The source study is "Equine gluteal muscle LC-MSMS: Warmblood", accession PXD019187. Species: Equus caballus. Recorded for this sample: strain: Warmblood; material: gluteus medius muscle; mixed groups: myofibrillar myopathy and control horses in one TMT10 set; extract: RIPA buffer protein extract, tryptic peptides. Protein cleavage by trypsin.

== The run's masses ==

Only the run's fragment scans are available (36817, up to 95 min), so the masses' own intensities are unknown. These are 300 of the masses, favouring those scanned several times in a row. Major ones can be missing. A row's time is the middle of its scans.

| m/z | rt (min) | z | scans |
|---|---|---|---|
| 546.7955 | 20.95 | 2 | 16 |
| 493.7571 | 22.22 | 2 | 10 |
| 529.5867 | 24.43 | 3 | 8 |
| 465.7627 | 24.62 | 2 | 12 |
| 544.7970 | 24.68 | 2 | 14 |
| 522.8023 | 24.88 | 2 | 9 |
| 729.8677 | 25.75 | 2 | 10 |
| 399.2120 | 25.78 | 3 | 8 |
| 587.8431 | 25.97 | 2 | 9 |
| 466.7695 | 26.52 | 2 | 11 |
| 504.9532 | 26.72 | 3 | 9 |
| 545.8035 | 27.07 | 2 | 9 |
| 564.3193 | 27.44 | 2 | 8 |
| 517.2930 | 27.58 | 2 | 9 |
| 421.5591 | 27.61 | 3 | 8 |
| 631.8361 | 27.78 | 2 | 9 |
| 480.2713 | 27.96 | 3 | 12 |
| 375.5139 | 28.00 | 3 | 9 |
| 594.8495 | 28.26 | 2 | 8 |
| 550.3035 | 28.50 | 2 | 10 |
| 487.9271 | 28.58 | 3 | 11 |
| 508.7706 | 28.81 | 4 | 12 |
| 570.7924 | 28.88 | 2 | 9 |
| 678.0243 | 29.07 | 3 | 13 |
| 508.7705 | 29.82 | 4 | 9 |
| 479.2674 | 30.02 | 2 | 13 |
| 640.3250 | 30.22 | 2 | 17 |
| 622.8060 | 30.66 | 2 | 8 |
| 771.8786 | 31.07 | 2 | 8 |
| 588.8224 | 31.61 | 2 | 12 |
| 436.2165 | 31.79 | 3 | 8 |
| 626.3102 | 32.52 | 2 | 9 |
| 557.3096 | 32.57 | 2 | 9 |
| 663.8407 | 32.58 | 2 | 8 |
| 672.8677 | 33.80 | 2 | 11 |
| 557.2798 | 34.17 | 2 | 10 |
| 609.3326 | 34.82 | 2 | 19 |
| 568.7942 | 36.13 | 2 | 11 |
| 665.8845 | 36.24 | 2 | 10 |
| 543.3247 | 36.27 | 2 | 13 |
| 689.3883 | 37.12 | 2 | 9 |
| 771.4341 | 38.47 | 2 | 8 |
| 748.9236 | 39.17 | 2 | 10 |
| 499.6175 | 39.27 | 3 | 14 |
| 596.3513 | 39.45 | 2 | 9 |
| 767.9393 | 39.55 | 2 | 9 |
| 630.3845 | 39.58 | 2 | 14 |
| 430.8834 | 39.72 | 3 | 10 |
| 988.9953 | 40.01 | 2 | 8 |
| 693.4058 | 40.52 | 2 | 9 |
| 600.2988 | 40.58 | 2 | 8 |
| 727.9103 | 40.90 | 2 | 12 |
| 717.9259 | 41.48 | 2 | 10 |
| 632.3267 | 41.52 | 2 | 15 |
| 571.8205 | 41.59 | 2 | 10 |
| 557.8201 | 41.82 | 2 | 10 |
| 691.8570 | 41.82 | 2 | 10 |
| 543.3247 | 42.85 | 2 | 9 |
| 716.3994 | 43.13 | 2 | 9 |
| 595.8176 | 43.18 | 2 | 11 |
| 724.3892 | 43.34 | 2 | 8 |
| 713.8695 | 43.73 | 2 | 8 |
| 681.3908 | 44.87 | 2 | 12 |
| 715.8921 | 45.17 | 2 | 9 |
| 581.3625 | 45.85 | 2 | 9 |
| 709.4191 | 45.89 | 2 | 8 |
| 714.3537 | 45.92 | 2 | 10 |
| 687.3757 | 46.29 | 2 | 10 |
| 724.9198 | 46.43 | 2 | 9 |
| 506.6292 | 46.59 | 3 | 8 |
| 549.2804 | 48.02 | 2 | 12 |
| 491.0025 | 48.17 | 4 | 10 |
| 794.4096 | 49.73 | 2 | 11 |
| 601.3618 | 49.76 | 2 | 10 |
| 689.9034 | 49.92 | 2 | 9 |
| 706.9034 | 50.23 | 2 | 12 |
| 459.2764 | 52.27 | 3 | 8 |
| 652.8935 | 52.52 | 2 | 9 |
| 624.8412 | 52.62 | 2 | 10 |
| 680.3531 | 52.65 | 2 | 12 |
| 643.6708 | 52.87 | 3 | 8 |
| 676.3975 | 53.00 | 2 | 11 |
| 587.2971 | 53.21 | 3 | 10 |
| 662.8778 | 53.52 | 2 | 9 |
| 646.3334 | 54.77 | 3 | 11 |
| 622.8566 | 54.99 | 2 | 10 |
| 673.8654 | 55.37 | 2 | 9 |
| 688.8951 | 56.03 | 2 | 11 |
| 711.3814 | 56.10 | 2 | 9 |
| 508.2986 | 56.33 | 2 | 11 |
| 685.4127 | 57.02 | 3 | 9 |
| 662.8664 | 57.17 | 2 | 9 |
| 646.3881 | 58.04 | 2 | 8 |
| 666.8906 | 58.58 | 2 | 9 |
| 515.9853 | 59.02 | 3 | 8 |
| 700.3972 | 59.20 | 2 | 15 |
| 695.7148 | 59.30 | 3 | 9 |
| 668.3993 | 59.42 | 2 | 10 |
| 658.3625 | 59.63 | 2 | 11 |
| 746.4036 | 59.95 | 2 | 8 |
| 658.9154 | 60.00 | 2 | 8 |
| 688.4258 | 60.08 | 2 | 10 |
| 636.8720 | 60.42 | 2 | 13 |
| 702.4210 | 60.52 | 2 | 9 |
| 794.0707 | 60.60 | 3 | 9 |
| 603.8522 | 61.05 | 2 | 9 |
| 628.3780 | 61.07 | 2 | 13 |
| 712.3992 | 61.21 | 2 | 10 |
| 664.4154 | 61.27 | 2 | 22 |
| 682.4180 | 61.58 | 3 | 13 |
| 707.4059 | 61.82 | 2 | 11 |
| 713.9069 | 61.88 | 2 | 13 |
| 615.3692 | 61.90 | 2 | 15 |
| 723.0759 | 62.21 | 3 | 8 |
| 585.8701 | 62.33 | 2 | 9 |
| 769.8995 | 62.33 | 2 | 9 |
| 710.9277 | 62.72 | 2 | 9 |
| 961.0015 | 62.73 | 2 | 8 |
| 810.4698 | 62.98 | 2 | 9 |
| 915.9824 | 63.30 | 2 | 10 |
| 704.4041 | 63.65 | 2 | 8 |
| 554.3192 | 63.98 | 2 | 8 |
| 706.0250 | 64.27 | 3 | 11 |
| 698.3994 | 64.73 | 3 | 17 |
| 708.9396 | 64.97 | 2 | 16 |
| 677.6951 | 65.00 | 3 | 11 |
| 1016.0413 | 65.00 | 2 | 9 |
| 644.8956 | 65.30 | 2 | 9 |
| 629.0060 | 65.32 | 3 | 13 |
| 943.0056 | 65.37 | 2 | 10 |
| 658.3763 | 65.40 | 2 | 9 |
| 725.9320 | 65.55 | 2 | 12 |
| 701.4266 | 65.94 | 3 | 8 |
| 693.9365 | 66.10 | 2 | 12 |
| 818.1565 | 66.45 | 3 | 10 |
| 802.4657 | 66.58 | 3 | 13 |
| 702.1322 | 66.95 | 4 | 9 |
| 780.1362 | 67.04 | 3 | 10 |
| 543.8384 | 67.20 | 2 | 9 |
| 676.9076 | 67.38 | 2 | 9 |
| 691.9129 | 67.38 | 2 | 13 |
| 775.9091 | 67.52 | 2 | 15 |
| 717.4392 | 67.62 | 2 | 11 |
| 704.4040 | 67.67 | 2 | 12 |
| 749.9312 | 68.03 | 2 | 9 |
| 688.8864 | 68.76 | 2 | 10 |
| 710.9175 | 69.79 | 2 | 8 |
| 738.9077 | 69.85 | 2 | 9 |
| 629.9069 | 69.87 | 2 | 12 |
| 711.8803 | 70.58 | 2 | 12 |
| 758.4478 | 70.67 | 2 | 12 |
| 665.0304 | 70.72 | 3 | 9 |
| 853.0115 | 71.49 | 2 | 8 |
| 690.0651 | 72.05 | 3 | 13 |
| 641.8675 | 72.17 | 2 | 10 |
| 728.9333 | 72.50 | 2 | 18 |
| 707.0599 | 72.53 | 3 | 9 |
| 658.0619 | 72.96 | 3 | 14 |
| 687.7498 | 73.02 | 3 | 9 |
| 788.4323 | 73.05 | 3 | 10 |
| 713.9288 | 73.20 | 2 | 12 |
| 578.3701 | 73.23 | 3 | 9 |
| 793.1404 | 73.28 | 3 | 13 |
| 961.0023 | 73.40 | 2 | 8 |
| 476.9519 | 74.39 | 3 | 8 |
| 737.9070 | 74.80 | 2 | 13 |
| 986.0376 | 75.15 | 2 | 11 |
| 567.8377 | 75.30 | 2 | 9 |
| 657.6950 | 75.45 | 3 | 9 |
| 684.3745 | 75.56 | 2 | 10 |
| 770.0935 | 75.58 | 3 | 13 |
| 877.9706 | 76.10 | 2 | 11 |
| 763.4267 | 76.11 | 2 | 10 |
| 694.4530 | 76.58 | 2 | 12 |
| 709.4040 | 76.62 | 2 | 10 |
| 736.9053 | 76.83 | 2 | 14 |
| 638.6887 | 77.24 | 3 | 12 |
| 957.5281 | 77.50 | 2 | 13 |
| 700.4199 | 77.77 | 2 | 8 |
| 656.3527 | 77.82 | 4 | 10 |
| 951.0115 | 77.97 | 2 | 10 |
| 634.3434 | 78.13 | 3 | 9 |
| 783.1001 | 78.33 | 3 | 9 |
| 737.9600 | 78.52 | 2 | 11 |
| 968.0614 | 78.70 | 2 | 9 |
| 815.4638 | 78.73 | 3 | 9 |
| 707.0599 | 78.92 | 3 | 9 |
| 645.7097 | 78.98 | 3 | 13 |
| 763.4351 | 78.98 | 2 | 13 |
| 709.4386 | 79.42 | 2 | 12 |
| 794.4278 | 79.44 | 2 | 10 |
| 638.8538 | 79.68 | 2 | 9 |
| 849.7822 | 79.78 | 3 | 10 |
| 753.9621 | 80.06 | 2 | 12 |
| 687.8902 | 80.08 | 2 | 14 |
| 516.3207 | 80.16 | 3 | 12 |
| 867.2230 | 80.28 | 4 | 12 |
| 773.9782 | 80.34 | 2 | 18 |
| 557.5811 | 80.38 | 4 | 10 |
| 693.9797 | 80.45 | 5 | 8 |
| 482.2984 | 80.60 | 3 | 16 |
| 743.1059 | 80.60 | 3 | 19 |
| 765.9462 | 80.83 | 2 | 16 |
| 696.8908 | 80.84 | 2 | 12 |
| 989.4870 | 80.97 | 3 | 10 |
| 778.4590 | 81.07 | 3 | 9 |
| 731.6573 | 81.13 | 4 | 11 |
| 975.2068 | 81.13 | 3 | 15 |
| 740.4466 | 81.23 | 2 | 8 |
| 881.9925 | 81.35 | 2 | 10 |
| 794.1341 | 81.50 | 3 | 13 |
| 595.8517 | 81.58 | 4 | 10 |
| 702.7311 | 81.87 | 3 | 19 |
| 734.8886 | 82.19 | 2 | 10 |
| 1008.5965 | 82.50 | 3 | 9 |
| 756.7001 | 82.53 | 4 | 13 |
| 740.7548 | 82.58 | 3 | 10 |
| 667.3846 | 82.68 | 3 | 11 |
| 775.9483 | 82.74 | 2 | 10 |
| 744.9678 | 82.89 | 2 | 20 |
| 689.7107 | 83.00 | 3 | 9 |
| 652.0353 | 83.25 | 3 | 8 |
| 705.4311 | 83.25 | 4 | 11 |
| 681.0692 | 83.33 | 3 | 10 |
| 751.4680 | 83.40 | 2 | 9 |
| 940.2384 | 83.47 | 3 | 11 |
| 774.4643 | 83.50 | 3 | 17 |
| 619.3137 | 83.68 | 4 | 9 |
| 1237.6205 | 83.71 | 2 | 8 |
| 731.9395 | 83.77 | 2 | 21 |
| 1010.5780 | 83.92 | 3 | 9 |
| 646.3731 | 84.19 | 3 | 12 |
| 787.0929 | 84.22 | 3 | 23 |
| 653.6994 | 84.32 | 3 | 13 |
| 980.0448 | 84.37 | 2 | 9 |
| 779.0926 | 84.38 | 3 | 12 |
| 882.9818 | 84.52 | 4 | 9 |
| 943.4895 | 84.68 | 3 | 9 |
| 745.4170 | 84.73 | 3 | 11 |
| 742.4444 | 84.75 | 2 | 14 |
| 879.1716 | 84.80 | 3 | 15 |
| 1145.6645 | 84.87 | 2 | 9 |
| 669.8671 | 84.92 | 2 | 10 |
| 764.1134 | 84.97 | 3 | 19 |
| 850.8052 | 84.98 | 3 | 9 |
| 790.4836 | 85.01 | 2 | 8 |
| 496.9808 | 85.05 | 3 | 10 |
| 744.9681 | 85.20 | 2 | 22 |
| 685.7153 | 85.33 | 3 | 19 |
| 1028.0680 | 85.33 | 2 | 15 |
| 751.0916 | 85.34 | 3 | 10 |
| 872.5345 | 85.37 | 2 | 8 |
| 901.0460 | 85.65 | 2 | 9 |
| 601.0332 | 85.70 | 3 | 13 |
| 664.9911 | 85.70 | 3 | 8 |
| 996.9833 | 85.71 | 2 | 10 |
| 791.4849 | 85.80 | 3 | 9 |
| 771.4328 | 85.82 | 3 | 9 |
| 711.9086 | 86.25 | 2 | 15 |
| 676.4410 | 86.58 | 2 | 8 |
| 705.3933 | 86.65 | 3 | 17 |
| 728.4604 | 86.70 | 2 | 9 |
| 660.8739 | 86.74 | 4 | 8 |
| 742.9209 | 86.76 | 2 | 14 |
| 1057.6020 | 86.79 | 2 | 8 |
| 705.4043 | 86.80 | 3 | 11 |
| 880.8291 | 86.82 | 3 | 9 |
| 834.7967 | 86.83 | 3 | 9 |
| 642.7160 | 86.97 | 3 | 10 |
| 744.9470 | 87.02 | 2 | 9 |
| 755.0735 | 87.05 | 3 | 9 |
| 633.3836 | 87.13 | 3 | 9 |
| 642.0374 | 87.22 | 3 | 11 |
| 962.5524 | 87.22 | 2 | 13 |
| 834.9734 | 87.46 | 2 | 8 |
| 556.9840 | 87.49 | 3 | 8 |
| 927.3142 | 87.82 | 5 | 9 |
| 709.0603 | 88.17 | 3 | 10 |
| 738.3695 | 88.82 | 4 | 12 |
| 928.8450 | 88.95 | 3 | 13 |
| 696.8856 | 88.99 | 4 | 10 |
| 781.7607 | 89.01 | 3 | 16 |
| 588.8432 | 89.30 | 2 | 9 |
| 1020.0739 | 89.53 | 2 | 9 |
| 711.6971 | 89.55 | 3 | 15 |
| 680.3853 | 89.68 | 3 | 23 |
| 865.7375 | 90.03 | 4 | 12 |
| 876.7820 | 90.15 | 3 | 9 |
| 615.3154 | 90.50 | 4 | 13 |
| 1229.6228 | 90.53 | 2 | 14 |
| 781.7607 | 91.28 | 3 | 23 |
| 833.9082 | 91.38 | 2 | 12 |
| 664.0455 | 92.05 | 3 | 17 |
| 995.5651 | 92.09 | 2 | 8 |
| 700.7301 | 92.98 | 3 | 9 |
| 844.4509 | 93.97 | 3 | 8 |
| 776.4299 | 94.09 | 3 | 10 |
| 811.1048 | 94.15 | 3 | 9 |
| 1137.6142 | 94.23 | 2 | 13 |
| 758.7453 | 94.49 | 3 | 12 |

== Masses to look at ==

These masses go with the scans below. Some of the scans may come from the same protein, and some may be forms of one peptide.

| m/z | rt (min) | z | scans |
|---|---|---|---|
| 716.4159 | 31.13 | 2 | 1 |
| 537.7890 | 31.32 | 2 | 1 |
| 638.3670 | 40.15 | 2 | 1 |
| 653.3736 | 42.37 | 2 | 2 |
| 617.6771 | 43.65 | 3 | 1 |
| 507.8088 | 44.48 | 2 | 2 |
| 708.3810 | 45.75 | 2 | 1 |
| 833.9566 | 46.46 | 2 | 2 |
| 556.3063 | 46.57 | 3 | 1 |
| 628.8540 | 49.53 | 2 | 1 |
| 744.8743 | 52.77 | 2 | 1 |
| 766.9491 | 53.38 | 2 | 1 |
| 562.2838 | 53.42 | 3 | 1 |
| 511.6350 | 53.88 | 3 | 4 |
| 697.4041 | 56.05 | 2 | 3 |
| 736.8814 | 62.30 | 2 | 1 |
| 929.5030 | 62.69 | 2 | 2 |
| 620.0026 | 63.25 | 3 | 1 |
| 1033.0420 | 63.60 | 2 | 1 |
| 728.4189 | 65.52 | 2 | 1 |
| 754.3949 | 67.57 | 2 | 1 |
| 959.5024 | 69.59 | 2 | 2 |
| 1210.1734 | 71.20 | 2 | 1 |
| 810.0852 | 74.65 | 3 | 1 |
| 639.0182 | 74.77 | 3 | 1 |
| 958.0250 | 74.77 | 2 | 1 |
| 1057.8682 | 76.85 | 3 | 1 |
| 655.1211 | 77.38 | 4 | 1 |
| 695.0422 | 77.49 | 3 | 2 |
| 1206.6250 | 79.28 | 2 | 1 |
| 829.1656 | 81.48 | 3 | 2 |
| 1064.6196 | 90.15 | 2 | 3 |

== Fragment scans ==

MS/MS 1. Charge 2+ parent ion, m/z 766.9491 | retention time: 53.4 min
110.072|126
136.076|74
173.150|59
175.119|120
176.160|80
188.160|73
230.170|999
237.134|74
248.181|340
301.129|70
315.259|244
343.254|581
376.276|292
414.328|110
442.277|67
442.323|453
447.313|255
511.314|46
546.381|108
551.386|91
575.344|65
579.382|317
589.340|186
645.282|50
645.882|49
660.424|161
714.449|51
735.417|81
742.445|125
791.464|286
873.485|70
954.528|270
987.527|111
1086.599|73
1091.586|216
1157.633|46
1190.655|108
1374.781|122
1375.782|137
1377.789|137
Proposed peptide: (+229.16)-LVHYMNVAK(+229.16)
Probability: 99%
Interpreted peaks:
immonium H: 110.072
immonium Y: 136.076
whole tag: 230.170
internal-VH: 237.134
internal-HY: 301.129
a1: 315.259
b1: 343.254
y1: 376.276
a2: 414.328
b2: 442.323
y2: 447.313
y3: 546.381
a3: 551.386
b3: 579.382
y4: 660.424
a4: 714.449
b4: 742.445
y5: 791.464
b5: 873.485
y6: 954.528
b6: 987.527
b7: 1086.599
y7: 1091.586
b8: 1157.633
y8: 1190.655

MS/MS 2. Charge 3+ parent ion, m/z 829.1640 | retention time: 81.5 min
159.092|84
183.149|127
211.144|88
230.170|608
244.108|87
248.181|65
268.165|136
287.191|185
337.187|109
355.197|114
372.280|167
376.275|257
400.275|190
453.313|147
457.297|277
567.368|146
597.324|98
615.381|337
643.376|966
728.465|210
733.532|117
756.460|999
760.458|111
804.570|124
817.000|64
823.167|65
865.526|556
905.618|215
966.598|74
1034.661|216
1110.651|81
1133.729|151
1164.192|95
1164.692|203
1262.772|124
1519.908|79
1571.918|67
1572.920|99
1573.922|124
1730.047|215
Proposed peptide: (+229.16)-GIGWIPLGSLEVETAK(+229.16)K(+229.16)
Probability: 99%
Interpreted peaks:
immonium W: 159.092
internal-IP-CO: 183.149
internal-IP: 211.144
whole tag: 230.170
internal-GW: 244.108
internal-PLG: 268.165
b1: 287.191
internal-PLGS: 355.197
a2: 372.280
y1: 376.275
b2: 400.275
y4²⁺: 453.313
b3: 457.297
y6²⁺: 567.368
internal-PLGSLE: 597.324
a4: 615.381
b4: 643.376
a5: 728.465
y2: 733.532
b5: 756.460
y10²⁺: 760.458
y3: 804.570
y11²⁺: 817.000
prec-H2O³⁺: 823.167
y12²⁺: 865.526
y4: 905.618
b7: 966.598
y5: 1034.661
b9: 1110.651
y6: 1133.729
y7: 1262.772
y10: 1519.908
y12: 1730.047

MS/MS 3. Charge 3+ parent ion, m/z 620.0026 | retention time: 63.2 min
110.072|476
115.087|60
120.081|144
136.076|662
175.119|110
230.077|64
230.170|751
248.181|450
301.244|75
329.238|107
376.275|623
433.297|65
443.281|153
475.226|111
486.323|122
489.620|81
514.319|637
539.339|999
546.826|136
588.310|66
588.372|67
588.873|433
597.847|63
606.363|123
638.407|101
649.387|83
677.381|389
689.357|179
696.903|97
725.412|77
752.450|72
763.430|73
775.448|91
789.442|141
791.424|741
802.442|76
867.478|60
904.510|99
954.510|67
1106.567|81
Proposed peptide: (+229.16)-VNAYNLSDNVYK(+229.16)
Probability: 99%
Interpreted peaks:
immonium Y: 136.076
internal-DN: 230.077
whole tag: 230.170
a1: 301.244
b1: 329.238
y1: 376.275
b2: 443.281
a3: 486.323
b3: 514.319
y2: 539.339
y3: 638.407
a4: 649.387
b4: 677.381
y4: 752.450
a5: 763.430
b5: 791.424
y5: 867.478
b6: 904.510
y6: 954.510
b8: 1106.567

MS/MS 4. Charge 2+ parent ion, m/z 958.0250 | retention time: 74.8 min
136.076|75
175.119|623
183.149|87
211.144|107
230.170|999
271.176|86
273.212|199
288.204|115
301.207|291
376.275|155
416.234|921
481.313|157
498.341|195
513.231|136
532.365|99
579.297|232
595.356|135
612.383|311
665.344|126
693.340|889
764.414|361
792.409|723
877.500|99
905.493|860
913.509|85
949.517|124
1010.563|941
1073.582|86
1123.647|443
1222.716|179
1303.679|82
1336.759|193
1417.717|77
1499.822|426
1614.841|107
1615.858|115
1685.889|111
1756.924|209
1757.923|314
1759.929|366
Proposed peptide: (+229.16)-ADYNVLPATENPLLR
Probability: 99%
Interpreted peaks:
immonium Y: 136.076
y1: 175.119
internal-LP-CO: 183.149
internal-LP: 211.144
whole tag: 230.170
y2-NH3: 271.176
a1: 273.212
y2: 288.204
b1: 301.207
b2: 416.234
y4-NH3: 481.313
y4: 498.341
internal-PATEN: 513.231
b3: 579.297
y5-NH3: 595.356
y5: 612.383
a4: 665.344
b4: 693.340
a5: 764.414
b5: 792.409
a6: 877.500
b6: 905.493
y8: 913.509
prec-NH3²⁺: 949.517
y9: 1010.563
b8: 1073.582
y10: 1123.647
y11: 1222.716
b10: 1303.679
y12: 1336.759
b11: 1417.717
y13: 1499.822
y14: 1614.841
y14 M+1: 1615.858

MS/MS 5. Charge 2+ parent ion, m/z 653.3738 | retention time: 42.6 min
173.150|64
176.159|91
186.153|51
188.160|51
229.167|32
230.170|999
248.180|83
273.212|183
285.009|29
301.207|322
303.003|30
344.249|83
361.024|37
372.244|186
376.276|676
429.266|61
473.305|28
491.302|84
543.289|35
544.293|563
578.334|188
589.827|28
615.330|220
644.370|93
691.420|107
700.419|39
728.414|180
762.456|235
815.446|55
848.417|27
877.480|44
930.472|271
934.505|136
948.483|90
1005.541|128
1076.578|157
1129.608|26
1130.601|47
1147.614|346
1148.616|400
Proposed peptide: (+229.16)-AAGDALSDK(+229.16)
Probability: 99%
Interpreted peaks:
whole tag: 230.170
a1: 273.212
b1: 301.207
a2: 344.249
b2: 372.244
y1: 376.276
b3: 429.266
y2: 491.302
b4: 544.293
y3: 578.334
b5: 615.330
prec-H2O²⁺: 644.370
y4: 691.420
a6: 700.419
b6: 728.414
y5: 762.456
b7: 815.446
y6: 877.480
b8: 930.472
y7: 934.505
y8: 1005.541

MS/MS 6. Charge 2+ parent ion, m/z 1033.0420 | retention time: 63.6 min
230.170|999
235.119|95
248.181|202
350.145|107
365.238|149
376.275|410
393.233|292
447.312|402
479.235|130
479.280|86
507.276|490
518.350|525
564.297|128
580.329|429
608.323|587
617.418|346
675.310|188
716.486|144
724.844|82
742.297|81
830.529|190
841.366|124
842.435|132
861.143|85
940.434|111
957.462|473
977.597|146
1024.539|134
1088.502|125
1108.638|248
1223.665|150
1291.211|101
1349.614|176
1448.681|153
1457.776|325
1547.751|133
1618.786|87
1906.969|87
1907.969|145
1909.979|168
Proposed peptide: (+229.16)-YNTPHDMFNVVAAK(+229.16)
Probability: 99%
Interpreted peaks:
whole tag: 230.170
internal-PH: 235.119
internal-PHD: 350.145
a1: 365.238
y1: 376.275
b1: 393.233
y2: 447.312
a2: 479.280
b2: 507.276
y3: 518.350
a3: 580.329
b3: 608.323
y4: 617.418
b9²⁺: 675.310
y5: 716.486
b10²⁺: 724.844
internal-PHDMFN: 742.297
y6: 830.529
b5: 842.435
b6-NH3: 940.434
b6: 957.462
y7: 977.597
prec-NH3²⁺: 1024.539
b7: 1088.502
y8: 1108.638
y9: 1223.665
b9: 1349.614
b10: 1448.681
y11: 1457.776
b11: 1547.751
b12: 1618.786

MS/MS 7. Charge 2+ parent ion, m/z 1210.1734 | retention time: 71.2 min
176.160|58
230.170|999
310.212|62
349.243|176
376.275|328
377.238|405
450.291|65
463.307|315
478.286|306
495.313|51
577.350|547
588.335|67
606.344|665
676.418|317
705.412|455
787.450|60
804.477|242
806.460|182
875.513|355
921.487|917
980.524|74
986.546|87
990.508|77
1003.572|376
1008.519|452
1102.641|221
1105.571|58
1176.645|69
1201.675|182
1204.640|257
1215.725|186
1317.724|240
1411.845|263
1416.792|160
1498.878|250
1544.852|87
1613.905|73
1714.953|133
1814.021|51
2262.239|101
Proposed peptide: (+229.16)-FTQVTDSPVLVQAQVNSK(+229.16)
Probability: 99%
Interpreted peaks:
whole tag: 230.170
internal-PVL: 310.212
a1: 349.243
y1: 376.275
b1: 377.238
a2: 450.291
y2: 463.307
b2: 478.286
y3: 577.350
b3-H2O: 588.335
b3: 606.344
y4: 676.418
b4: 705.412
y5-NH3: 787.450
y5: 804.477
b5: 806.460
y6: 875.513
b6: 921.487
a7: 980.524
y7-NH3: 986.546
b7-H2O: 990.508
y7: 1003.572
b7: 1008.519
y8: 1102.641
b8: 1105.571
a9: 1176.645
prec-NH3²⁺: 1201.675
b9: 1204.640
y9: 1215.725
b10: 1317.724
y11: 1411.845
b11: 1416.792
y12: 1498.878
b12: 1544.852
y13: 1613.905
y14: 1714.953
y15: 1814.021

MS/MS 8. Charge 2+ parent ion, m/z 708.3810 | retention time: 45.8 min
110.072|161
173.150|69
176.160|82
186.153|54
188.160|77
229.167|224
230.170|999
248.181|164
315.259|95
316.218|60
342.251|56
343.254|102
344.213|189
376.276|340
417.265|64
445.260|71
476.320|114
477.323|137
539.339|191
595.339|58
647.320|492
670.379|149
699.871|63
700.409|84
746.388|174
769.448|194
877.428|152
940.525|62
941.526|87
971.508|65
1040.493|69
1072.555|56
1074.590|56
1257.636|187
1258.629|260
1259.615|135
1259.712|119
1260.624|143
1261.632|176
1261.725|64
Proposed peptide: (+229.16)-NTSDVMYK(+229.16)
Probability: 99%
Interpreted peaks:
whole tag: 230.170
a1: 316.218
b1: 344.213
y1: 376.276
a2: 417.265
b2: 445.260
y2: 539.339
b4: 647.320
y3: 670.379
prec-NH3²⁺: 699.871
b5: 746.388
y4: 769.448
b6: 877.428
y6: 971.508
b7: 1040.493
y7: 1072.555

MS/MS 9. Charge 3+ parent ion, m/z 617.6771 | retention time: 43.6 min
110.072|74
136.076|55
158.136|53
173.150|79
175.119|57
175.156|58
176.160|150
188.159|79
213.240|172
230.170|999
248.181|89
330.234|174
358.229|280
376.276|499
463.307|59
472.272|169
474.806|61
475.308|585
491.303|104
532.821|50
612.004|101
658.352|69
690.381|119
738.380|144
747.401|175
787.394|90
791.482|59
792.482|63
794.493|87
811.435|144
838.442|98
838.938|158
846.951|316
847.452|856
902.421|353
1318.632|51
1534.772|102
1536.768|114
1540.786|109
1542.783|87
Proposed peptide: (+229.16)-QNWEDTK(+229.16)DK(+229.16)
Probability: 99%
Interpreted peaks:
whole tag: 230.170
a1: 330.234
b1: 358.229
y1: 376.276
b2: 472.272
y4²⁺: 475.308
y2: 491.303
y5²⁺: 532.821
prec-NH3³⁺: 612.004
b3: 658.352
y7²⁺: 690.381
b8²⁺: 738.380
y8²⁺: 747.401
b4: 787.394
b5: 902.421

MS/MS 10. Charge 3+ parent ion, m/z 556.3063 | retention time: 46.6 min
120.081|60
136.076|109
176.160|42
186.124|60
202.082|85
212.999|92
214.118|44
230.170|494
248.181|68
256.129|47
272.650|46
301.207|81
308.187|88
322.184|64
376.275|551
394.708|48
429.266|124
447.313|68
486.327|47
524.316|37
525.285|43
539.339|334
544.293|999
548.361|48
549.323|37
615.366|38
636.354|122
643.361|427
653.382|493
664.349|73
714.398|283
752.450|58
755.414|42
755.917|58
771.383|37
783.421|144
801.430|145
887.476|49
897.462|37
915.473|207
Proposed peptide: (+229.16)-AQDVASNVNYK(+229.16)
Probability: 99%
Interpreted peaks:
immonium Y: 136.076
internal-NV-CO: 186.124
internal-SN: 202.082
internal-NV: 214.118
whole tag: 230.170
b1: 301.207
y1: 376.275
b2: 429.266
y2: 539.339
b3: 544.293
a4: 615.366
y3-NH3: 636.354
b4: 643.361
y3: 653.382
b5: 714.398
y4: 752.450
b6-H2O: 783.421
b6: 801.430
a7: 887.476
b7-H2O: 897.462
b7: 915.473

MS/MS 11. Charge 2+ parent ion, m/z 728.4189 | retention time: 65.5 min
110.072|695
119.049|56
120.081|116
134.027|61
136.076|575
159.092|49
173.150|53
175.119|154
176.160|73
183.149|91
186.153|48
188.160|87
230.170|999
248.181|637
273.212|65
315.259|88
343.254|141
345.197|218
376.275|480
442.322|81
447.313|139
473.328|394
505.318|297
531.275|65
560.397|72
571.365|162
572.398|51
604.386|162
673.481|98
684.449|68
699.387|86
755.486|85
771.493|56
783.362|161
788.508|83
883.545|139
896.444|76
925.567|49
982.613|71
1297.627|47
Proposed peptide: (+229.16)-DWHDLIAK(+229.16)
Probability: 99%
Interpreted peaks:
immonium H: 110.072
immonium W: 159.092
whole tag: 230.170
b1: 345.197
y1: 376.275
y2: 447.313
b2: 531.275
y3: 560.397
y4: 673.481
b4: 783.362
y5: 788.508
b5: 896.444
y6: 925.567
Probable second peptide in the scan: (+229.16)-LVEIAQVPK(+229.16)/2 at m/z 727.96, with b2 442.322, y2 473.328, b3 571.365, y3 572.398, b4 684.449, b5 755.486, y5 771.493, b6 883.545, b7 982.613

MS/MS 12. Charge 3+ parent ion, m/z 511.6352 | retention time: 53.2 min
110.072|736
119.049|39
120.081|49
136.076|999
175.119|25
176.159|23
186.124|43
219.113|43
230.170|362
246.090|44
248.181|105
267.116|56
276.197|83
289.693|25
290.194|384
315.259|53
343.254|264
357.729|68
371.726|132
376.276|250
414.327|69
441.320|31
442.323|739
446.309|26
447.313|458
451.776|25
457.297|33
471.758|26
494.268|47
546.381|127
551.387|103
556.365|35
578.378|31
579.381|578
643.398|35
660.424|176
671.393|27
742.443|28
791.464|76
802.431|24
Same neutral mass as scan 1, at another charge and at about the same time. Shared peaks include that scan's b2, b3, b4, y1, y2, y3, y4 and y5.
Proposed peptide: (+229.16)-LVHYMNVAK(+229.16)
Probability: 99%
Interpreted peaks:
immonium H: 110.072
immonium Y: 136.076
whole tag: 230.170
internal-MN: 246.090
b3²⁺: 290.194
a1: 315.259
b1: 343.254
b4²⁺: 371.726
y1: 376.276
a2: 414.327
b2: 442.323
y2: 447.313
b6²⁺: 494.268
y3: 546.381
a3: 551.387
b3: 579.381
y4-NH3: 643.398
y4: 660.424
b4: 742.443
y5: 791.464

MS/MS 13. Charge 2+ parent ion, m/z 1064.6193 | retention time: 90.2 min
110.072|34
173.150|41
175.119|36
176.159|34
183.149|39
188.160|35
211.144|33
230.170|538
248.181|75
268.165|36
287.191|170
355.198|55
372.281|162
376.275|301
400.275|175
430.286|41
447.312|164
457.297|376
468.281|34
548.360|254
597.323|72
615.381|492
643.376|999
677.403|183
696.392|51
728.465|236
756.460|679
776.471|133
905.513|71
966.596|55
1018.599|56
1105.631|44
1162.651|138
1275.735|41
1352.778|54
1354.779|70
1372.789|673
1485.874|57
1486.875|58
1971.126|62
Relative to scan 2, this peptide measures about 357.25 Da lighter. The peaks in common include scan 2's b1, b2, b3, b4, b5, b7 and y1. Shifted by that mass: that scan's y3 to 447.312 (y2 here), y4 to 548.360 (y3 here), y5 to 677.403 (y4 here), y6 to 776.471 (y5 here), y7 to 905.513 (y6 here).
Proposed peptide: (+229.16)-GIGWIPLGSLEVETAK(+229.16)
Probability: 99%
Interpreted peaks:
internal-IP-CO: 183.149
internal-IP: 211.144
whole tag: 230.170
internal-PLG: 268.165
b1: 287.191
internal-PLGS: 355.198
a2: 372.281
y1: 376.275
b2: 400.275
y2-NH3: 430.286
y2: 447.312
b3: 457.297
internal-PLGSL: 468.281
y3: 548.360
internal-PLGSLE: 597.323
a4: 615.381
b4: 643.376
y4: 677.403
a5: 728.465
b5: 756.460
y5: 776.471
y6: 905.513
b7: 966.596
y7: 1018.599
y8: 1105.631
y9: 1162.651
y10: 1275.735
b11: 1352.778
y11-H2O: 1354.779
y11: 1372.789
y12: 1485.874
y12 M+1: 1486.875

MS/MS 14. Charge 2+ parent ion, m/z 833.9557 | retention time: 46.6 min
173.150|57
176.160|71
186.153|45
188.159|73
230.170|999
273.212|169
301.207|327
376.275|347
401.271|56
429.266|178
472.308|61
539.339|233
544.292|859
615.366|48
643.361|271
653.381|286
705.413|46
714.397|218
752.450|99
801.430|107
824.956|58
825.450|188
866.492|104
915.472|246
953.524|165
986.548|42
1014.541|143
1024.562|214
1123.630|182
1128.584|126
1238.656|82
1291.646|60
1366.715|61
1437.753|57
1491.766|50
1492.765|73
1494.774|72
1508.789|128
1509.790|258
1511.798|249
Same neutral mass as scan 10, in a different charge state and at about the same time. Recurring here: scan 10's b4, b5, b6, b7, y1, y2, y3 and y4.
Proposed peptide: (+229.16)-AQDVASNVNYK(+229.16)
Probability: 99%
Interpreted peaks:
whole tag: 230.170
a1: 273.212
b1: 301.207
y1: 376.275
a2: 401.271
b2: 429.266
y2: 539.339
b3: 544.292
a4: 615.366
b4: 643.361
y3: 653.381
b5: 714.397
y4: 752.450
b6: 801.430
prec-H2O²⁺: 824.956
prec-NH3²⁺: 825.450
y5: 866.492
b7: 915.472
y6: 953.524
a8: 986.548
b8: 1014.541
y7: 1024.562
y8: 1123.630
b9: 1128.584
y9: 1238.656
b10: 1291.646
y10: 1366.715

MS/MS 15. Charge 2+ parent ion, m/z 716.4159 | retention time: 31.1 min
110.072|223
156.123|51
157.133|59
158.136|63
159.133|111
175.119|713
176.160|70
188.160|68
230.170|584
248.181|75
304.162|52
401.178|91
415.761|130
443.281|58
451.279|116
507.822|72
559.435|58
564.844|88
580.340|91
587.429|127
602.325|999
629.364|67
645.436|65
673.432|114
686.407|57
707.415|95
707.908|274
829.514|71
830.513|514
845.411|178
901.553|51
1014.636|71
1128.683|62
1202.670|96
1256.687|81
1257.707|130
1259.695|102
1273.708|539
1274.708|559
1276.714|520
Proposed peptide: (+229.16)-K(+229.16)AGDALNER
Probability: 99%
Interpreted peaks:
y1: 175.119
whole tag: 230.170
y2: 304.162
y3-NH3: 401.178
b4²⁺: 415.761
b5²⁺: 451.279
b6²⁺: 507.822
a1: 559.435
b7²⁺: 564.844
b1: 587.429
y5: 602.325
b8²⁺: 629.364
prec-H2O²⁺: 707.415
prec-NH3²⁺: 707.908
b4: 830.513
y8: 845.411
b5: 901.553
b6: 1014.636
b7: 1128.683

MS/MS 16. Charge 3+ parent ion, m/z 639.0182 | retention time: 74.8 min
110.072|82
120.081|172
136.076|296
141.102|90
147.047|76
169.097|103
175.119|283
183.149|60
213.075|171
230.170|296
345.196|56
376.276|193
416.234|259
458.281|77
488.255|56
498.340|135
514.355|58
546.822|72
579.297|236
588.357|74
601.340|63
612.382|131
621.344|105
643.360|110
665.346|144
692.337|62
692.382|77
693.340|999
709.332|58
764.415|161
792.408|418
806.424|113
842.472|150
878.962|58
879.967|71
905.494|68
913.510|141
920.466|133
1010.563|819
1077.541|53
Same neutral mass as scan 4, at another charge and at about the same time. The peaks in common include scan 4's b4, b5, b6, y1, y4, y5, y8 and y9.
Proposed peptide: (+229.16)-ADYNVLPATENPLLR
Probability: 99%
Interpreted peaks:
immonium Y: 136.076
internal-PA-CO: 141.102
internal-PA: 169.097
y1: 175.119
whole tag: 230.170
b2: 416.234
y4: 498.340
b3: 579.297
y5: 612.382
a4: 665.346
b4: 693.340
a5: 764.415
b5: 792.408
y7: 842.472
b6: 905.494
y8: 913.510
y9: 1010.563

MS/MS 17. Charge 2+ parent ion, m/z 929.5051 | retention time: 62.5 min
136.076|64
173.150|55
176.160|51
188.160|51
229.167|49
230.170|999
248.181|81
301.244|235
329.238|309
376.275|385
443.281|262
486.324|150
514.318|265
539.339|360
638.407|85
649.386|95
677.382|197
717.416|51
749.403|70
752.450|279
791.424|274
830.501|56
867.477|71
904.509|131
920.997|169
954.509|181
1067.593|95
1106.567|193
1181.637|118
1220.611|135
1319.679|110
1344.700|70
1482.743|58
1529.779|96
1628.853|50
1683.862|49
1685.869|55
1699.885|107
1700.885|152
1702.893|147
The same neutral mass as scan 3, at another charge. The peaks in common include scan 3's b6, b8, y1, y2, y3, y4, y5 and y6.
Proposed peptide: (+229.16)-VNAYNLSDNVYK(+229.16)
Probability: 99%
Interpreted peaks:
immonium Y: 136.076
whole tag: 230.170
a1: 301.244
b1: 329.238
y1: 376.275
b2: 443.281
a3: 486.324
b3: 514.318
y2: 539.339
y3: 638.407
a4: 649.386
b4: 677.382
y4: 752.450
b5: 791.424
y5: 867.477
b6: 904.509
prec-NH3²⁺: 920.997
y6: 954.509
y7: 1067.593
b8: 1106.567
y8: 1181.637
b9: 1220.611
b10: 1319.679
y9: 1344.700
b11: 1482.743
y11: 1529.779

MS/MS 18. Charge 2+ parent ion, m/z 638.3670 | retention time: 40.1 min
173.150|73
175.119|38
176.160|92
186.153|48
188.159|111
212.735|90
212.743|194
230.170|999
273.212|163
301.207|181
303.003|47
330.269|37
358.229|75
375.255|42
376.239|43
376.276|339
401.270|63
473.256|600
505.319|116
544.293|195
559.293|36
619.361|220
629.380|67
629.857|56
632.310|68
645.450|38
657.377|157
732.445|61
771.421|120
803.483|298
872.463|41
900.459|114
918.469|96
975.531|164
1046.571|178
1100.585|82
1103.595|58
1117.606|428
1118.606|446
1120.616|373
Proposed peptide: (+229.16)-AGDALNEK(+229.16)
Probability: 99%
Interpreted peaks:
whole tag: 230.170
a1: 273.212
b1: 301.207
b2: 358.229
y1: 376.276
b3: 473.256
y2: 505.319
b4: 544.293
y3: 619.361
a5: 629.380
prec-NH3²⁺: 629.857
b5: 657.377
y4: 732.445
b6: 771.421
y5: 803.483
a7: 872.463
b7: 900.459
y7: 975.531

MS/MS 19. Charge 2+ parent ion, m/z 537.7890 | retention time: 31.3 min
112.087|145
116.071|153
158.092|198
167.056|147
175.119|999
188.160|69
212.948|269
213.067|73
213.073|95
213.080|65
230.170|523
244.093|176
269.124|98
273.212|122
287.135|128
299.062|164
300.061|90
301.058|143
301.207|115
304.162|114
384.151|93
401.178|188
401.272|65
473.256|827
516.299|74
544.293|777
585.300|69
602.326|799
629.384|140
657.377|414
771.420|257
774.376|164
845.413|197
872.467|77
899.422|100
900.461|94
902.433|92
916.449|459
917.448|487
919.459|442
Relative to scan 15, this peptide measures about 357.25 Da lighter. Shared peaks include scan 15's y1, y2 and y5. Moved by the same mass: scan 15's b4 to 473.256 (b3 here), b5 to 544.293 (b4 here), b6 to 657.377 (b5 here), b7 to 771.420 (b6 here).
Proposed peptide: (+229.16)-AGDALNER
Probability: 99%
Interpreted peaks:
immonium R-NH3: 112.087
y1-NH3: 158.092
y1: 175.119
whole tag: 230.170
internal-NE: 244.093
a1: 273.212
y2-NH3: 287.135
b1: 301.207
y2: 304.162
y3-NH3: 401.178
b3: 473.256
a4: 516.299
b4: 544.293
y5-NH3: 585.300
y5: 602.326
a5: 629.384
b5: 657.377
b6: 771.420
y7: 774.376
a7: 872.467
b7: 900.461

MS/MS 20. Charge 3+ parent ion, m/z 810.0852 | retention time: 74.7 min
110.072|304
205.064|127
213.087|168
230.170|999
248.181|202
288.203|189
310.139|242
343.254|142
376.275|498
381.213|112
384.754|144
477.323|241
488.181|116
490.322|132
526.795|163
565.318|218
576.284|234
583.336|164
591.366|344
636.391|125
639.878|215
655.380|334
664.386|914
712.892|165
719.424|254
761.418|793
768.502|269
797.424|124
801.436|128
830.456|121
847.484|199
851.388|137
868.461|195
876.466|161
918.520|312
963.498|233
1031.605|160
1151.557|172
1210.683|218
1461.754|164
Proposed peptide: (+229.16)-FTSVPDSMGM(+15.99)VLAQQNTK(+229.16)
Probability: 95%
Interpreted peaks:
internal-GM(+15.99): 205.064
internal-PD: 213.087
whole tag: 230.170
y1: 376.275
y2: 477.323
internal-PDSMG: 488.181
b3: 565.318
y3: 591.366
a4: 636.391
b4: 664.386
y4: 719.424
y5-NH3: 830.456
y5: 847.484
b6: 876.466
y6: 918.520
b7: 963.498
y7: 1031.605
b9: 1151.557

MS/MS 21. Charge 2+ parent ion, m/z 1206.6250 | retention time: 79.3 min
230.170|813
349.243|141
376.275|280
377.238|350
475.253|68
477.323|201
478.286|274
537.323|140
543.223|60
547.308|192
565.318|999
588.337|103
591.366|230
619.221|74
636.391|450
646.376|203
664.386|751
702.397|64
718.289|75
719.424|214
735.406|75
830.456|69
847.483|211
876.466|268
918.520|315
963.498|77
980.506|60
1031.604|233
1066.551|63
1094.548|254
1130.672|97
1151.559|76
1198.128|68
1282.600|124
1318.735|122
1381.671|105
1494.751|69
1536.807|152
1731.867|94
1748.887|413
Compared with scan 20, the neutral mass is about 16.00 Da lighter. Recurring here: scan 20's b9, y1, y2, y3, y4, y5, y6 and y7.
Proposed peptide: (+229.16)-FTSVPDSMGMVLAQQNTK(+229.16)
Probability: 99%
Interpreted peaks:
whole tag: 230.170
a1: 349.243
y1: 376.275
b1: 377.238
y2: 477.323
b2: 478.286
a3: 537.323
b3-H2O: 547.308
b3: 565.318
y3: 591.366
internal-PDSMGM: 619.221
a4: 636.391
b4-H2O: 646.376
b4: 664.386
y4-NH3: 702.397
y4: 719.424
y5-NH3: 830.456
y5: 847.483
b6: 876.466
y6: 918.520
b7: 963.498
y7: 1031.604
a8: 1066.551
b8: 1094.548
y8: 1130.672
b9: 1151.559
prec-NH3²⁺: 1198.128
b10: 1282.600
y10: 1318.735
b11: 1381.671
b12: 1494.751
y12: 1536.807
y14-NH3: 1731.867
y14: 1748.887

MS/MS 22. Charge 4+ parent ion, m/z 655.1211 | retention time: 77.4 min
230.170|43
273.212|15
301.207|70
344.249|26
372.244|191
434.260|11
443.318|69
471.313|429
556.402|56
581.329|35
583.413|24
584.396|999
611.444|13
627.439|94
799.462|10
Proposed peptide: (+229.16)-GFFPQTITQEYETIK(+229.16)K(+229.16)
Probability: 60%
Interpreted peaks:
whole tag: 230.170
b2: 434.260
b3: 581.329
y9²⁺: 799.462

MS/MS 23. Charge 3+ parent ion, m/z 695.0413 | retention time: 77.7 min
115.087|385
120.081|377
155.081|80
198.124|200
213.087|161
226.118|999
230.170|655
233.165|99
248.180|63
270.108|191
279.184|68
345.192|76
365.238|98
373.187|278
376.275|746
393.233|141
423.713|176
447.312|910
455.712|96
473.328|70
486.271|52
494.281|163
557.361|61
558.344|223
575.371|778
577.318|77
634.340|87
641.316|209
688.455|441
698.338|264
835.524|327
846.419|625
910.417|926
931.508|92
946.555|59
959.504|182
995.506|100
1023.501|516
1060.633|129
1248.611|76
Proposed peptide: (+229.16)-YTM(+15.99)GPDLPQFLQAK(+229.16)
Probability: 99%
Interpreted peaks:
immonium F: 120.081
internal-GP: 155.081
internal-PQ-CO: 198.124
internal-PD: 213.087
internal-PQ: 226.118
whole tag: 230.170
internal-GPD: 270.108
a1: 365.238
internal-PQF: 373.187
y1: 376.275
b1: 393.233
y2: 447.312
internal-LPQF: 486.271
b2: 494.281
y3-H2O: 557.361
y3-NH3: 558.344
y3: 575.371
b3-CH4SO: 577.318
b4-CH4SO: 634.340
b3: 641.316
y4: 688.455
b4: 698.338
y5: 835.524
b6-CH4SO: 846.419
b6: 910.417
y6-NH3: 946.555
b7-CH4SO: 959.504
a7: 995.506
b7: 1023.501
y7: 1060.633
b9: 1248.611

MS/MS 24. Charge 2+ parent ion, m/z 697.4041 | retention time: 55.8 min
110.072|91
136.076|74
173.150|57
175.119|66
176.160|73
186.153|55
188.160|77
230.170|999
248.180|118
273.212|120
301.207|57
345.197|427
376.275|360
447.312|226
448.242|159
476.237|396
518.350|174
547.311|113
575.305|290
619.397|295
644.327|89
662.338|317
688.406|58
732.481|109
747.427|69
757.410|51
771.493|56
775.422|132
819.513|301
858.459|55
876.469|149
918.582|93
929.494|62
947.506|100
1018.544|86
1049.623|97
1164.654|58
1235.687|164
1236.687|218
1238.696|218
Proposed peptide: (+229.16)-DMVSITAAK(+229.16)
Probability: 99%
Interpreted peaks:
whole tag: 230.170
b1: 345.197
y1: 376.275
y2: 447.312
a2: 448.242
b2: 476.237
y3: 518.350
a3: 547.311
b3: 575.305
y4: 619.397
b4-H2O: 644.327
b4: 662.338
prec-H2O²⁺: 688.406
y5: 732.481
a5: 747.427
b5-H2O: 757.410
b5: 775.422
y6: 819.513
b6-H2O: 858.459
b6: 876.469
y7: 918.582
b7-H2O: 929.494
b7: 947.506
b8: 1018.544
y8: 1049.623

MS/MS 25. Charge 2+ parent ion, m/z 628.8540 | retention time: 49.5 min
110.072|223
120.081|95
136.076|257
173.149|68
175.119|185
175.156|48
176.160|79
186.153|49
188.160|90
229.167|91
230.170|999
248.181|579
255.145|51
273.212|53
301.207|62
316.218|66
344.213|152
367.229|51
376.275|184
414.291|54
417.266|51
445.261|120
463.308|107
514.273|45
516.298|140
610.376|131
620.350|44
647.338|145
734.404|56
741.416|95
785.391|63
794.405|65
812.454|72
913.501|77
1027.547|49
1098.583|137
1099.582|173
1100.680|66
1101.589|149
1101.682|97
Proposed peptide: (+229.16)-NTAMFSK(+229.16)
Probability: 99%
Interpreted peaks:
immonium F: 120.081
whole tag: 230.170
a1: 316.218
b1: 344.213
y1: 376.275
a2: 417.266
b2: 445.261
y2: 463.308
b3: 516.298
y3: 610.376
prec-NH3²⁺: 620.350
b4: 647.338
y4: 741.416
b5: 794.405
y5: 812.454
y6: 913.501

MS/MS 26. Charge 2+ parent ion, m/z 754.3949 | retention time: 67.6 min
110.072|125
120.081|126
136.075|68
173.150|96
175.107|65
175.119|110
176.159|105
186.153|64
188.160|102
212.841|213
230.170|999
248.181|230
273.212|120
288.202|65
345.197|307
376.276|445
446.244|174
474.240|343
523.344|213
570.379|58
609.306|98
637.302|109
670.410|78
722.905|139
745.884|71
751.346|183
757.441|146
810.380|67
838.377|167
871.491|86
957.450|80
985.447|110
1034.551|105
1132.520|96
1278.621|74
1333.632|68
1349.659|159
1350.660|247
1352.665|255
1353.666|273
Proposed peptide: (+229.16)-DEYNSFFK(+229.16)
Probability: 99%
Interpreted peaks:
immonium F: 120.081
immonium Y: 136.075
whole tag: 230.170
b1: 345.197
y1: 376.276
a2: 446.244
b2: 474.240
y2: 523.344
a3: 609.306
b3: 637.302
y3: 670.410
prec-NH3²⁺: 745.884
b4: 751.346
y4: 757.441
a5: 810.380
b5: 838.377
y5: 871.491
a6: 957.450
b6: 985.447
y6: 1034.551
b7: 1132.520

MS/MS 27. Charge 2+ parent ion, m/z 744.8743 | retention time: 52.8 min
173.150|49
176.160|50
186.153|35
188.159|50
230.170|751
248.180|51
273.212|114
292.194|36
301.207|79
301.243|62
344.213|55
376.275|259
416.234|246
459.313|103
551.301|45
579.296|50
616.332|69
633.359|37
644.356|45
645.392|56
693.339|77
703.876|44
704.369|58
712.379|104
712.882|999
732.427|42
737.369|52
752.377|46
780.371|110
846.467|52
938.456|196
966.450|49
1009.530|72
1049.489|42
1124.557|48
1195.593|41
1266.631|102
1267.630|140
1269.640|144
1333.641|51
Proposed peptide: (+229.16)-ADYNSWM(+15.99)K(+229.16)
Probability: 99%
Interpreted peaks:
whole tag: 230.170
a1: 273.212
b1: 301.207
y1: 376.275
b2: 416.234
y2-CH4SO: 459.313
a3: 551.301
b3: 579.296
y3-CH4SO: 645.392
b4: 693.339
prec-CH4SO²⁺: 712.882
y4-CH4SO: 732.427
a5: 752.377
b5: 780.371
y5-CH4SO: 846.467
a6: 938.456
b6: 966.450
y6-CH4SO: 1009.530
b7-CH4SO: 1049.489
y7-CH4SO: 1124.557

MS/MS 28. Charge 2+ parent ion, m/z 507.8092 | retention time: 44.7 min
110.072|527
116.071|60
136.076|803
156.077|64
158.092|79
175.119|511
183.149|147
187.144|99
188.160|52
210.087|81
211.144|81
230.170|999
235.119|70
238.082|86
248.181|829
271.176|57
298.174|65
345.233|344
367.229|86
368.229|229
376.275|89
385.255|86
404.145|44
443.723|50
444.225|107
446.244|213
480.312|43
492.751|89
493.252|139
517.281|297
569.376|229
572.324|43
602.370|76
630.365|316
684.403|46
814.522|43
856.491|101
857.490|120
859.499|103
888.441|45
Proposed peptide: (+229.16)-TDAIPIR
Probability: 99%
Interpreted peaks:
y1-NH3: 158.092
y1: 175.119
whole tag: 230.170
y2-NH3: 271.176
y3-NH3: 368.229
y3: 385.255
b2: 446.244
b3: 517.281
y5: 569.376
a4: 602.370
b4: 630.365
y6: 684.403

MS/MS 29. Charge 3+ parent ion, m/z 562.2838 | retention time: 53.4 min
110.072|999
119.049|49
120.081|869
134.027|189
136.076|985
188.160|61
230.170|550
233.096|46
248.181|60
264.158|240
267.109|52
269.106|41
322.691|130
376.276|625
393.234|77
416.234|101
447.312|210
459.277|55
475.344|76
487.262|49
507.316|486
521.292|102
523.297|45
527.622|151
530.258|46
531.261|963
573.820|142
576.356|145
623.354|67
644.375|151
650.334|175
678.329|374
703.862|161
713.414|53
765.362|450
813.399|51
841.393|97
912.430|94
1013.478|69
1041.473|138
Proposed peptide: (+229.16)-YQEDFEHMK(+229.16)
Probability: 99%
Interpreted peaks:
immonium H: 110.072
immonium F: 120.081
immonium Y: 136.076
whole tag: 230.170
internal-EH: 267.109
internal-HM: 269.106
y3²⁺: 322.691
y1: 376.276
b1: 393.234
y2: 507.316
b2: 521.292
y3: 644.375
b3: 650.334
b4: 765.362
b5: 912.430
a6: 1013.478
b6: 1041.473

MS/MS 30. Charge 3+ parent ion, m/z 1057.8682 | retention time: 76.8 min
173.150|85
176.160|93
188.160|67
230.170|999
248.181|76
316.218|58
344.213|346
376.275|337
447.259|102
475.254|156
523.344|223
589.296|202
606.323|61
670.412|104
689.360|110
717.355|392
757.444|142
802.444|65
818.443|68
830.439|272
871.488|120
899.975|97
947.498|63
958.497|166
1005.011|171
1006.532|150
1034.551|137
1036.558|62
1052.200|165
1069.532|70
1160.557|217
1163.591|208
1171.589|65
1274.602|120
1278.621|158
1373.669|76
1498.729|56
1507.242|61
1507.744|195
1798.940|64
Relative to scan 26, this peptide measures about 1663.81 Da heavier. The peaks in common include scan 26's y1, y2, y3, y4, y5 and y6.
Proposed peptide: (+229.16)-NMNQIQSDNVYK(+229.16)DEYNSFFK(+229.16)
Probability: 99%
Interpreted peaks:
whole tag: 230.170
a1: 316.218
b1: 344.213
y1: 376.275
a2: 447.259
b2: 475.254
y2: 523.344
b3: 589.296
y3: 670.412
a4: 689.360
b4: 717.355
y4: 757.444
a5: 802.444
y9²⁺: 818.443
b5: 830.439
y5: 871.488
y10²⁺: 899.975
b12²⁺: 947.498
b6: 958.497
b13²⁺: 1005.011
y12²⁺: 1006.532
y6: 1034.551
prec-NH3³⁺: 1052.200
b14²⁺: 1069.532
b8: 1160.557
y7: 1163.591
y15²⁺: 1171.589
b9: 1274.602
y8: 1278.621
b10: 1373.669
y10: 1798.940

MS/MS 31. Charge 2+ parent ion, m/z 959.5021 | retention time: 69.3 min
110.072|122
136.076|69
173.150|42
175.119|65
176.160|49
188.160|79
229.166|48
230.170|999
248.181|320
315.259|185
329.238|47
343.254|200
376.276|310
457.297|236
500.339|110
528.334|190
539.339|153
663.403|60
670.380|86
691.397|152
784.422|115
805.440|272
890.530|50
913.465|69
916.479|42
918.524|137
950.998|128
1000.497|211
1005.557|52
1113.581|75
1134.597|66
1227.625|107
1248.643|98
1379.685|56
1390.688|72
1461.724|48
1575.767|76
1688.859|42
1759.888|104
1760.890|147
Proposed peptide: (+229.16)-LNAYNISENMYK(+229.16)
Probability: 99%
Interpreted peaks:
immonium Y: 136.076
whole tag: 230.170
a1: 315.259
b1: 343.254
y1: 376.276
b2: 457.297
a3: 500.339
b3: 528.334
y2: 539.339
a4: 663.403
y3: 670.380
b4: 691.397
y4: 784.422
b5: 805.440
a6: 890.530
y5: 913.465
b6: 918.524
prec-NH3²⁺: 950.998
y6: 1000.497
b7: 1005.557
y7: 1113.581
b8: 1134.597
y8: 1227.625
b9: 1248.643
b10: 1379.685
y9: 1390.688
y10: 1461.724
y11: 1575.767

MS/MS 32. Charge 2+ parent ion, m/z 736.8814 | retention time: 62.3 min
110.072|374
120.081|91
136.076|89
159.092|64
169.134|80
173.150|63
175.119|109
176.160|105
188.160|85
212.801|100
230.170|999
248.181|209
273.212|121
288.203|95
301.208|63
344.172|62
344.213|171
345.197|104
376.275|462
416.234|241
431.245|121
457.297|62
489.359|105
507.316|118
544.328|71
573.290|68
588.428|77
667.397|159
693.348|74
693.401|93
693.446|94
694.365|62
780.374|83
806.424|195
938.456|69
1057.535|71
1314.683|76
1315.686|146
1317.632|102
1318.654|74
Relative to scan 27, this peptide measures about 15.99 Da lighter. Recurring here: scan 27's b1, b2, b4, b5 and y1.
Proposed peptide: (+229.16)-ADYNSWMK(+229.16)
Probability: 99%
Interpreted peaks:
immonium Y: 136.076
immonium W: 159.092
whole tag: 230.170
a1: 273.212
b1: 301.208
y1: 376.275
b2: 416.234
y2: 507.316
b4: 693.348
y3: 693.401
b5: 780.374
y6: 1057.535

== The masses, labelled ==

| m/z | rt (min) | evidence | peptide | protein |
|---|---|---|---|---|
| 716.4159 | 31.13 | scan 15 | (+229.16)-K(+229.16)AGDALNER | NEB |
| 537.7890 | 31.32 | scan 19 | (+229.16)-AGDALNER | NEB |
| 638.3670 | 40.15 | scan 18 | (+229.16)-AGDALNEK(+229.16) | NEB |
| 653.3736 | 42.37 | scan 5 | (+229.16)-AAGDALSDK(+229.16) | NEB |
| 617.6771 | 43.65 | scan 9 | (+229.16)-QNWEDTK(+229.16)DK(+229.16) | NEB |
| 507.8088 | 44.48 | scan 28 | (+229.16)-TDAIPIR | NEB |
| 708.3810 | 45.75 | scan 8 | (+229.16)-NTSDVMYK(+229.16) | NEB |
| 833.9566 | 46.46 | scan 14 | (+229.16)-AQDVASNVNYK(+229.16) | NEB |
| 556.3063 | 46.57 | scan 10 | (+229.16)-AQDVASNVNYK(+229.16) | NEB |
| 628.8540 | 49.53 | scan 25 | (+229.16)-NTAMFSK(+229.16) | NEB |
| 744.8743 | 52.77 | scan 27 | (+229.16)-ADYNSWM(+15.99)K(+229.16) | NEB |
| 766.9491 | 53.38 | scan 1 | (+229.16)-LVHYMNVAK(+229.16) | NEB |
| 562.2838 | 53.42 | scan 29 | (+229.16)-YQEDFEHMK(+229.16) | NEB |
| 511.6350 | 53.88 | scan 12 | (+229.16)-LVHYMNVAK(+229.16) | NEB |
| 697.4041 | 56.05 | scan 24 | (+229.16)-DMVSITAAK(+229.16) | NEB |
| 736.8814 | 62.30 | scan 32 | (+229.16)-ADYNSWMK(+229.16) | NEB |
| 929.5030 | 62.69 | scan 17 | (+229.16)-VNAYNLSDNVYK(+229.16) | NEB |
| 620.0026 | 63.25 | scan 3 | (+229.16)-VNAYNLSDNVYK(+229.16) | NEB |
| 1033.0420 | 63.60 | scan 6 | (+229.16)-YNTPHDMFNVVAAK(+229.16) | NEB |
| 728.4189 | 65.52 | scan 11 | (+229.16)-DWHDLIAK(+229.16) | NEB |
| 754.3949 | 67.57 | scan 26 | (+229.16)-DEYNSFFK(+229.16) | NEB |
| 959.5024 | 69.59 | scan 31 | (+229.16)-LNAYNISENMYK(+229.16) | NEB |
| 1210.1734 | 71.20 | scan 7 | (+229.16)-FTQVTDSPVLVQAQVNSK(+229.16) | NEB |
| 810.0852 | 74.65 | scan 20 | (+229.16)-FTSVPDSMGM(+15.99)VLAQQNTK(+229.16) | NEB |
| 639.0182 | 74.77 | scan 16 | (+229.16)-ADYNVLPATENPLLR | NEB |
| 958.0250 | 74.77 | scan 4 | (+229.16)-ADYNVLPATENPLLR | NEB |
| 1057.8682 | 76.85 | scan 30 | (+229.16)-NMNQIQSDNVYK(+229.16)DEYNSFFK(+229.16) | NEB |
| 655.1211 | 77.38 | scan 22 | (+229.16)-GFFPQTITQEYETIK(+229.16)K(+229.16) (uncertain) | NEB, if the peptide is right |
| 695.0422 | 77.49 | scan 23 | (+229.16)-YTM(+15.99)GPDLPQFLQAK(+229.16) | NEB |
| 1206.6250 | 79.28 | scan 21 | (+229.16)-FTSVPDSMGMVLAQQNTK(+229.16) | NEB |
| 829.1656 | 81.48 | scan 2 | (+229.16)-GIGWIPLGSLEVETAK(+229.16)K(+229.16) | NEB |
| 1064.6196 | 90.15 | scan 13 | (+229.16)-GIGWIPLGSLEVETAK(+229.16) | NEB |

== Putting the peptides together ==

- Scans 1, 2, 3, 4, 5, 6, 7, 8, 9, 10, 11, 12, 13, 14, 15, 16, 17, 18, 19, 20, 21, 23, 24, 25, 26, 27, 28, 29, 30, 31 and 32: 25 peptides of Nebulin (NEB, F6U1P4). These scans cover residues 170-178, 194-200, 308-316, 355-369, 373-381, 498-515, 587-594, 794-805, 946-953, 1038-1049, 1064-1070, 1107-1115, 1133-1146, 1148-1158, 1215-1222, 1268-1281, 1295-1302, 1382-1390, 1422-1466 and 1477-1494 of its 8067 residues. Scan 22 may belong here too.